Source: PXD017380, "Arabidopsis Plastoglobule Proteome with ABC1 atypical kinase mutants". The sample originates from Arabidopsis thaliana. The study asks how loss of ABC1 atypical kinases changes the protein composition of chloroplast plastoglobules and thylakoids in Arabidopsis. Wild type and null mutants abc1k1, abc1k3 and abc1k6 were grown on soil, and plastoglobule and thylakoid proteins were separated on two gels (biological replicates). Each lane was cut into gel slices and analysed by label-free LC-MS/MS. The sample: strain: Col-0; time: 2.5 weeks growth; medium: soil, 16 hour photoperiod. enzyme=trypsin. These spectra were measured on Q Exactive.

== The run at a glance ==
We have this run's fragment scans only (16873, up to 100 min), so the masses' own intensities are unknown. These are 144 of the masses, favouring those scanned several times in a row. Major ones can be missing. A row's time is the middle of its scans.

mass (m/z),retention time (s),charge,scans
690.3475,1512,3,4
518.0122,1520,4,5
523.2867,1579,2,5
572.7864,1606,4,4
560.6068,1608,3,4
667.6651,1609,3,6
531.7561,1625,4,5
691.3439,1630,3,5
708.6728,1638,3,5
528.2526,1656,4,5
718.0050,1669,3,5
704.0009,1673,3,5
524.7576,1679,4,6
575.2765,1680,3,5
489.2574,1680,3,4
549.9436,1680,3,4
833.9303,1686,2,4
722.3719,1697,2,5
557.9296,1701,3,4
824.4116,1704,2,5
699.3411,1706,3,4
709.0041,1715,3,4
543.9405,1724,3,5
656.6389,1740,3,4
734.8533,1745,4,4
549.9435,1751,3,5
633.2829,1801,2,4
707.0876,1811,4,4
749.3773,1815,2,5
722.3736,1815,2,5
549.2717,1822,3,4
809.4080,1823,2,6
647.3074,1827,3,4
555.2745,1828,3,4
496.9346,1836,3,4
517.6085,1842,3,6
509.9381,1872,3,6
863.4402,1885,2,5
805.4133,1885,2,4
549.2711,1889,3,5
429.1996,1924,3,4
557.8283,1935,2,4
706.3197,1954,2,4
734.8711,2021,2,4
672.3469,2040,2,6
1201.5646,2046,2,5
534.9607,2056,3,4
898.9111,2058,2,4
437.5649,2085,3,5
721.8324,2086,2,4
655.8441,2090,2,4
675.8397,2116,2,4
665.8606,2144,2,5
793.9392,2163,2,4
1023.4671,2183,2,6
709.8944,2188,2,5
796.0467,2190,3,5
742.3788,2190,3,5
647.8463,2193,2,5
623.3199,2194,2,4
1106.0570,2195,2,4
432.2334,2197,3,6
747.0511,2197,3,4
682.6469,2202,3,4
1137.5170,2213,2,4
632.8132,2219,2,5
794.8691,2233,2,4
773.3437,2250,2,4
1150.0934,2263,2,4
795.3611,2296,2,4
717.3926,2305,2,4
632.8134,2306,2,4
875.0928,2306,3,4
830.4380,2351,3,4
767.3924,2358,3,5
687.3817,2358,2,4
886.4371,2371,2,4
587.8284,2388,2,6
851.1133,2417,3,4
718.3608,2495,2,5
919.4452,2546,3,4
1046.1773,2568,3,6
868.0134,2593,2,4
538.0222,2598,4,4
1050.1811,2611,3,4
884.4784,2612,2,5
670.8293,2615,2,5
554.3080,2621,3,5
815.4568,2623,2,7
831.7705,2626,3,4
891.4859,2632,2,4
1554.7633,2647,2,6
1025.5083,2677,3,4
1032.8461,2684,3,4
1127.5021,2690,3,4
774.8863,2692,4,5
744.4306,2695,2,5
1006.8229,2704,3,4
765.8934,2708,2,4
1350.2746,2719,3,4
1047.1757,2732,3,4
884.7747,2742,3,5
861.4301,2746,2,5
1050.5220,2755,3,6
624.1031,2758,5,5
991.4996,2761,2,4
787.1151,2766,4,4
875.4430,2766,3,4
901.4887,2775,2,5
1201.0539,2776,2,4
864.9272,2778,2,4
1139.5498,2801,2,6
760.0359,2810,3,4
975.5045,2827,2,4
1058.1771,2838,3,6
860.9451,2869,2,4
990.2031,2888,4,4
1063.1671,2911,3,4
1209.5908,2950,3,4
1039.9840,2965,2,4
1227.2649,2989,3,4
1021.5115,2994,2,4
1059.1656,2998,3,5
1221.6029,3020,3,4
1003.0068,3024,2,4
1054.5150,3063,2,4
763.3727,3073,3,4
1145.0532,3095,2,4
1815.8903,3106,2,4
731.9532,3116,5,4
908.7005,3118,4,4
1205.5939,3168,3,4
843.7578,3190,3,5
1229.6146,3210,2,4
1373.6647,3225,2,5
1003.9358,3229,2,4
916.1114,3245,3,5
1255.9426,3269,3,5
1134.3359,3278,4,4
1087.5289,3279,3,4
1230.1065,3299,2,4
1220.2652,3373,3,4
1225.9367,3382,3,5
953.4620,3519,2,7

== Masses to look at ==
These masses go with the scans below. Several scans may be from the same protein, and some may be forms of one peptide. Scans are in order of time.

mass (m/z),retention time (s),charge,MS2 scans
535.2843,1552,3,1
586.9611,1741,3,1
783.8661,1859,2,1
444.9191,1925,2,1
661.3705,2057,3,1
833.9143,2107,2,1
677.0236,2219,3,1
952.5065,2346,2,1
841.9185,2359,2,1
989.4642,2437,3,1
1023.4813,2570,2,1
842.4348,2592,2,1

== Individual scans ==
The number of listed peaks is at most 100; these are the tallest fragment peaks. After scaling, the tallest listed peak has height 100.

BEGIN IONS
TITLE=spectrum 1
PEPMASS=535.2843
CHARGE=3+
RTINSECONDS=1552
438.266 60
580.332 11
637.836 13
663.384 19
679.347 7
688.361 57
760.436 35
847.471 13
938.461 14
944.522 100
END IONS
Suggested sequence: DLTDSKPSPPQPPPK (confidence 99%)
Source protein: DUF7733 domain-containing protein (At5g23920, A0A178U9Q7)
Explained peaks:
944.522	y9+
438.266	y4+
688.361	y13++
760.436	y7+
663.384	y6+
637.836	y12++
847.471	y8+
580.332	y11++
679.347	y13-H2O++

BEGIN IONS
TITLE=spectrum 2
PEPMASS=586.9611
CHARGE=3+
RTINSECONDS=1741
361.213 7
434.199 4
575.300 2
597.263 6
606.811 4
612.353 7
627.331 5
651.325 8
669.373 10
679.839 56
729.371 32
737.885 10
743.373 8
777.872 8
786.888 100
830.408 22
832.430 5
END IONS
Suggested sequence: SVDVGSLRDPQEDSVR (confidence 90%)
Source protein: Cytochrome b-c1 complex subunit Rieske-1, mitochondrial (UCR1-1, Q94JS0) (or a close relative)
Explained peaks:
786.888	y14++
679.839	y12++
729.371	y13++
830.408	y7+
777.872	y14-H2O++
651.325	y11++
361.213	y3+

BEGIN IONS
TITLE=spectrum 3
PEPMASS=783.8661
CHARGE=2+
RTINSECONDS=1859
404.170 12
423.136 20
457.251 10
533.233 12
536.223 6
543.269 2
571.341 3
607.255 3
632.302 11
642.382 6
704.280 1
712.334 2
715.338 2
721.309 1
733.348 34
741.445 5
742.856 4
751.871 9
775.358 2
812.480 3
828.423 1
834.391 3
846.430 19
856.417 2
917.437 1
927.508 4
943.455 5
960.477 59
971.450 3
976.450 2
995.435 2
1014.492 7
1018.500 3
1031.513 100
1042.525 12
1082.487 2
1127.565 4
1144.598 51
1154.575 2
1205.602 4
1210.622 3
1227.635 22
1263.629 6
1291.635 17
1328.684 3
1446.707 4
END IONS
Suggested sequence: C(pam)TM(ox)IANLTVEGGDR (confidence 75%); something unlisted (confidence 25%)
Source protein: Protein POST-ILLUMINATION CHLOROPHYLL FLUORESCENCE INCREASE, chloroplastic (PIFI, Q9LVZ5), if the peptide is right
Explained peaks:
1031.513	y10+
960.477	y9+
1144.598	y11+
733.348	y7+
1227.635	y12-CH4SO+
423.136	b3+
846.430	y8+
1291.635	y12+
533.233	y5+
632.302	y6+
751.871	prec-CH4SO++
1014.492	y10-NH3+
536.223	b4+
943.455	y9-NH3+
1127.565	y11-NH3+
1328.684	y13-CH4SO+
607.255	b5+
834.391	b7+
775.358	prec-NH3++
715.338	y7-H2O+
704.280	b6-NH3+
721.309	b6+
828.423	y8-H2O+

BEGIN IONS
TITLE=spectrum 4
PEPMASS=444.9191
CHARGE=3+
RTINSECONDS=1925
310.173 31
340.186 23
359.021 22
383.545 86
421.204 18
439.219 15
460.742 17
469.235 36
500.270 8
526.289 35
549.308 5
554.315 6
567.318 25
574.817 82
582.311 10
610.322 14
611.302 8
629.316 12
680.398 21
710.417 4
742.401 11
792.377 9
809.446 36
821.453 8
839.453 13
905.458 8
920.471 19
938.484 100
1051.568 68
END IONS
Suggested sequence: LAPLEEIKEYK (confidence 99%)
Source protein: Protein POST-ILLUMINATION CHLOROPHYLL FLUORESCENCE INCREASE, chloroplastic (PIFI, Q9LVZ5)
Explained peaks:
938.484	y7+
383.545	y9+++
574.817	y9++
1051.568	y8+
809.446	y6+
526.289	y8++
310.173	y2+
567.318	y4+
340.186	internal-PLE
680.398	y5+
920.471	y7-H2O+
421.204	y3-H2O+
460.742	y7-H2O++
439.219	y3+
610.322	y10++
582.311	internal-PLEEI
500.270	internal-EEIK
549.308	y4-H2O+

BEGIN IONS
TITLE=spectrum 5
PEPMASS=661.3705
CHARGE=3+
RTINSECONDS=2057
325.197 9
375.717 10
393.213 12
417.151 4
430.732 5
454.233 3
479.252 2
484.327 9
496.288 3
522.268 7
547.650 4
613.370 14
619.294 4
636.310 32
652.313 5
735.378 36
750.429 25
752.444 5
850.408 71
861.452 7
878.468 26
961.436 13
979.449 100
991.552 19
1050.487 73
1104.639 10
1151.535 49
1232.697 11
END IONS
Suggested sequence: LNNHGTLGALLQHEVLPR (confidence 90%)
Source protein: Mitochondrial outer membrane protein porin 2 (VDAC2, Q9FJX3)
Explained peaks:
878.468	y7+
750.429	y6+
991.552	y8+
613.370	y5+
1232.697	b12+
1104.639	y9+
375.717	y6++
484.327	y4+
861.452	y7-NH3+
752.444	y14++
430.732	y7-H2O++
547.650	y15+++
619.294	b6-H2O+
496.288	y8++

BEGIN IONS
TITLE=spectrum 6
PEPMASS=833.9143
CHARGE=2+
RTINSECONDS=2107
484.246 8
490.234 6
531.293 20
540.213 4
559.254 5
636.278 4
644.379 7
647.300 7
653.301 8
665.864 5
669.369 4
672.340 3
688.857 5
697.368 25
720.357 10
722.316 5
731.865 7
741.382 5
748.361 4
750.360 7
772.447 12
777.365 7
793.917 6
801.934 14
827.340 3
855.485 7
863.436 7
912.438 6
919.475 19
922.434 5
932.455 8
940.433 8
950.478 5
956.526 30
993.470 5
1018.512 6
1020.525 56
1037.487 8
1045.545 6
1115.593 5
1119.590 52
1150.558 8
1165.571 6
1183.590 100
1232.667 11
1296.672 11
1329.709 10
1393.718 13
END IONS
Suggested sequence: ADSPIYTM(ox)QIC(pam)IPK (confidence 70%); something unlisted (confidence 30%)
Source protein: Protein POST-ILLUMINATION CHLOROPHYLL FLUORESCENCE INCREASE, chloroplastic (PIFI, Q9LVZ5), if the peptide is right
Explained peaks:
1183.590	y9+
1020.525	y8+
1119.590	y9-CH4SO+
956.526	y8-CH4SO+
697.368	y11++
531.293	y4+
919.475	y7+
1393.718	y11+
772.447	y6+
1232.667	y10-CH4SO+
1296.672	y10+
720.357	a7+
484.246	b5+
644.379	y5+
647.300	b6+
731.865	y12-H2O++
1165.571	y9-H2O+
490.234	internal-TM(ox)QI
688.857	y11-NH3++
540.213	internal-YTM(ox)Q
748.361	b7+

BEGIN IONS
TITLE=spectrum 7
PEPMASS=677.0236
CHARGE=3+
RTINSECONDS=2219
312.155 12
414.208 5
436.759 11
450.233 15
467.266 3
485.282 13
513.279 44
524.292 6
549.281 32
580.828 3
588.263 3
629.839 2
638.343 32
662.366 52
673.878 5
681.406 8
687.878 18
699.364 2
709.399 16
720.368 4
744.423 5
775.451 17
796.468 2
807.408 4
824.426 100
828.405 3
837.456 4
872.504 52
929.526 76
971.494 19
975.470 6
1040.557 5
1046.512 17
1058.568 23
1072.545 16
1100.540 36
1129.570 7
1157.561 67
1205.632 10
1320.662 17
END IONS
Suggested sequence: RGEAVPVDFEGPILVC(cam)TR(me) (confidence 85%); something unlisted (confidence 15%)
Source protein: hypothetical protein (AT9943_LOCUS1391, A0A7G2DTK3)
Explained peaks:
824.426	b8+
929.526	y8+
1157.561	b11+
662.366	y5+
872.504	y7+
513.279	b5+
1100.540	b10+
549.281	y4+
1058.568	y9+
971.494	b9+
775.451	y6+
1320.662	y11+
709.399	b7+
1072.545	a10+
485.282	a5+
312.155	internal-PVD
436.759	y7++
1205.632	y10+
681.406	a7+
1129.570	a11+
1040.557	y9-H2O+
414.208	b4+
807.408	b8-NH3+
588.263	internal-PVDFE

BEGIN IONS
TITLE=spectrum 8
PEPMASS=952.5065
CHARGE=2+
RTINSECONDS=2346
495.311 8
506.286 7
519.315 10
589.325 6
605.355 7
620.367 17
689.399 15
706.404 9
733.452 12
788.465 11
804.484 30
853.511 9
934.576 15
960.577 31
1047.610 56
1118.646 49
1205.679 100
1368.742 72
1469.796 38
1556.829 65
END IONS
Suggested sequence: FSISTYSASGVALTSTALK (confidence 99%)
Source protein: Mitochondrial outer membrane protein porin 2 (VDAC2, Q9FJX3)
Explained peaks:
1205.679	y13+
1368.742	y14+
1556.829	y16+
1047.610	y11+
1118.646	y12+
1469.796	y15+
960.577	y10+
804.484	y8+
620.367	y6+
733.452	y7+
519.315	y5+

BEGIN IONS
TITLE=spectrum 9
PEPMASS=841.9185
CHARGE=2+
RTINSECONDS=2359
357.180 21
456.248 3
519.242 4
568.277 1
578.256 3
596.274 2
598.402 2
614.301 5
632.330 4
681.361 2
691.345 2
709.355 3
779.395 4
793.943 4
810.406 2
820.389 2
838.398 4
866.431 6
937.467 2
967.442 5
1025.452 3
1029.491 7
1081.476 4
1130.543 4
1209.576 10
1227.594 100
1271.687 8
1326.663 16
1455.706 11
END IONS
Suggested sequence: NLEVPTYSFLEENK (confidence 99%)
Source protein: Cytochrome b-c1 complex subunit Rieske-1, mitochondrial (UCR1-1, Q94JS0) (or a close relative)
Explained peaks:
1227.594	y10+
357.180	b3+
1326.663	y11+
1455.706	y12+
1209.576	y10-H2O+
1029.491	y8+
866.431	y7+
614.301	y10++
1130.543	y9+
779.395	y6+
632.330	y5+
519.242	y4+
456.248	b4+
709.355	internal-PTYSFL
596.274	internal-PTYSF

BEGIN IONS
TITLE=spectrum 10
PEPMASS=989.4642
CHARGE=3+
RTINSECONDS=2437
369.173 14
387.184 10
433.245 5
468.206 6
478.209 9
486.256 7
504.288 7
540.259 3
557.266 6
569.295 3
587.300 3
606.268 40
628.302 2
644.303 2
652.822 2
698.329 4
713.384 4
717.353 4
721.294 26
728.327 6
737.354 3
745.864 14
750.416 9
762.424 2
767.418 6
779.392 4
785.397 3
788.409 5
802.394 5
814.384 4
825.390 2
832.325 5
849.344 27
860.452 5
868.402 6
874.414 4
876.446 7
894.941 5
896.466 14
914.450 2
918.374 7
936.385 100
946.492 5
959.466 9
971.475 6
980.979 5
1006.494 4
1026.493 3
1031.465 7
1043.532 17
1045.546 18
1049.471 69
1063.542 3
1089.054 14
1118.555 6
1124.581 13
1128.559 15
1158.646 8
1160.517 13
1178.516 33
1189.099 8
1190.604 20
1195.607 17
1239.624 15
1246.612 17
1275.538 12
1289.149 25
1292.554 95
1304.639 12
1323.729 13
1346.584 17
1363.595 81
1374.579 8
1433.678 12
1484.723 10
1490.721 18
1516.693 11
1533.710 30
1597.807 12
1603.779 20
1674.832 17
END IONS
Suggested sequence: WQNKPIEFFNEGLANELSQDGAC(cam)E(me)R (confidence 85%); WQNKPIEFFNEGLANELSQDGAC(cam)ER(me) (confidence 5%)
The site of the modification is ambiguous.
Source protein: Protein POST-ILLUMINATION CHLOROPHYLL FLUORESCENCE INCREASE, chloroplastic (PIFI, Q9LVZ5)
Explained peaks (first sequence):
936.385	y8+
1292.554	y11+
1363.595	y12+
1049.471	y9+
606.268	y5+
1178.516	y10+
1533.710	y14+
849.344	y7+
721.294	y6+
1190.604	b9+
1603.779	b13+
1490.721	b12+
1346.584	y12-NH3+
1674.832	b14+
1043.532	b8+
896.466	b7+
745.864	b12++
1160.517	y10-H2O+
1433.678	b11+
1304.639	b10+
1275.538	y11-NH3+
1516.693	y14-NH3+
959.466	b16++
478.209	y3+
918.374	y8-H2O+
1031.465	y9-H2O+
767.418	b6+
832.325	y7-NH3+
894.941	b15++
802.394	b13++
717.353	b11++
737.354	b12-NH3++
540.259	b4-NH3+
1026.493	b8-NH3+
587.300	b9-NH3++
652.822	b10++
644.303	b10-NH3++

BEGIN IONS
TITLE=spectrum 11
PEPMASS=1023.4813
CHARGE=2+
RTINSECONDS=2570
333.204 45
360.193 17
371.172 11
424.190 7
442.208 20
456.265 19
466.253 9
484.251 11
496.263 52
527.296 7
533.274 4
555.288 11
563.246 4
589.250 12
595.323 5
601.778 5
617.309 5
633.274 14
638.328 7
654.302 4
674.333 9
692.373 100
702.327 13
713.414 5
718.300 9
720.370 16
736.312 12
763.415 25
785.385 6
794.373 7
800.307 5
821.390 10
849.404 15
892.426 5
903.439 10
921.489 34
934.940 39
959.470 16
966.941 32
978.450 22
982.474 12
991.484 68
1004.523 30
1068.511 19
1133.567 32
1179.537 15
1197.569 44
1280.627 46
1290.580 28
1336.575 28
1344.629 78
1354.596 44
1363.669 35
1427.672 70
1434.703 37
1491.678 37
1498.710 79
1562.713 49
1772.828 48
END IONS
Suggested sequence: LPSWAM(ox)FEM(ox)GTAPVYWK (confidence 99%)
Source protein: Protein POST-ILLUMINATION CHLOROPHYLL FLUORESCENCE INCREASE, chloroplastic (PIFI, Q9LVZ5)
Explained peaks:
692.373	y5+
1498.710	y13-CH4SO+
1344.629	y11+
1427.672	y12-CH4SO+
991.484	prec-CH4SO++
496.263	y3+
1562.713	y13+
1354.596	b12+
1197.569	y10+
934.940	y16-CH4SO++
1491.678	y12+
921.489	y8+
1133.567	y10-CH4SO+
966.941	y16++
1004.523	y9-CH4SO+
1336.575	b12-H2O+
1290.580	b12-CH4SO+
763.415	y6+
978.450	b8+
442.208	internal-PSWA
456.265	a4+
1068.511	y9+
360.193	internal-PVY
849.404	b7+
1179.537	y10-H2O+
702.327	b6+
589.250	internal-PSWAM(ox)
736.312	internal-PSWAM(ox)F
371.172	internal-PSW
555.288	b5+
484.251	b4+
466.253	b4-H2O+
674.333	a6+
595.323	y4+

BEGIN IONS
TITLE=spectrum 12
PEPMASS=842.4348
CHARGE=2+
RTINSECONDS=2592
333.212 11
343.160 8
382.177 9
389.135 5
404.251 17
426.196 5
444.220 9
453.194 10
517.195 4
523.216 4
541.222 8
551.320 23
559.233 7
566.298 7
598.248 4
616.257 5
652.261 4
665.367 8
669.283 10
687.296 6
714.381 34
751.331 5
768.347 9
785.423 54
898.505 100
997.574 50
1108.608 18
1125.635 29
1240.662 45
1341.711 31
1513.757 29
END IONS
Suggested sequence: GLGDTDQVLAYFAVSK (confidence 99%)
Source protein: hypothetical protein (AT9943_LOCUS1391, A0A7G2DTK3)
Explained peaks:
898.505	y8+
785.423	y7+
997.574	y9+
1240.662	y11+
714.381	y6+
1341.711	y12+
1513.757	y14+
1125.635	y10+
551.320	y5+
1108.608	y10-NH3+
404.251	y4+
333.212	y3+
669.283	b7-H2O+
382.177	internal-AYF
768.347	b8-H2O+
343.160	b4+
541.222	b6-H2O+
559.233	b6+
687.296	b7+
426.196	b5-H2O+

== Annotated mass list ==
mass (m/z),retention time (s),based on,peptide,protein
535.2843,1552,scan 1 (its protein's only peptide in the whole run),DLTDSKPSPPQPPPK,DUF7733 domain-containing protein (A0A178U9Q7) (rests on one peptide)
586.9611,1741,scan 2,SVDVGSLRDPQEDSVR,UCR1-1 (or a close relative)
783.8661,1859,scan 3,C(pam)TM(ox)IANLTVEGGDR (uncertain),"PIFI, if the peptide is right"
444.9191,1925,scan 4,LAPLEEIKEYK,PIFI
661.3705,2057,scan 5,LNNHGTLGALLQHEVLPR,VDAC2
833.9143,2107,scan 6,ADSPIYTM(ox)QIC(pam)IPK (uncertain),"PIFI, if the peptide is right"
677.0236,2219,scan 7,RGEAVPVDFEGPILVC(cam)TR(me),hypothetical protein (A0A7G2DTK3)
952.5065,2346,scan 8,FSISTYSASGVALTSTALK,VDAC2
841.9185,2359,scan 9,NLEVPTYSFLEENK,UCR1-1 (or a close relative)
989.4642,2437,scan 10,WQNKPIEFFNEGLANELSQDGAC(cam)E(me)R (site uncertain),PIFI
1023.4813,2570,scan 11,LPSWAM(ox)FEM(ox)GTAPVYWK,PIFI
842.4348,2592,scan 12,GLGDTDQVLAYFAVSK,hypothetical protein (A0A7G2DTK3)

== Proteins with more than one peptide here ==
- Scans 2 and 9: 2 peptides of Cytochrome b-c1 complex subunit Rieske-1, mitochondrial (UCR1-1, Q94JS0). These scans cover residues 187-202 and 255-268 of its 272 residues. Each could also come from a close relative.
- Scans 4, 10 and 11: 3 peptides of Protein POST-ILLUMINATION CHLOROPHYLL FLUORESCENCE INCREASE, chloroplastic (PIFI, Q9LVZ5). These scans cover residues 53-80 and 181-205 of its 268 residues. Scans 3 and 6 may belong here too.
- Scans 5 and 8: 2 peptides of Mitochondrial outer membrane protein porin 2 (VDAC2, Q9FJX3). These scans cover residues 29-47 and 231-248 of its 276 residues.
- Scans 7 and 12: 2 peptides of hypothetical protein (AT9943_LOCUS1391, A0A7G2DTK3). These scans cover residues 82-99 and 134-149 of its 404 residues.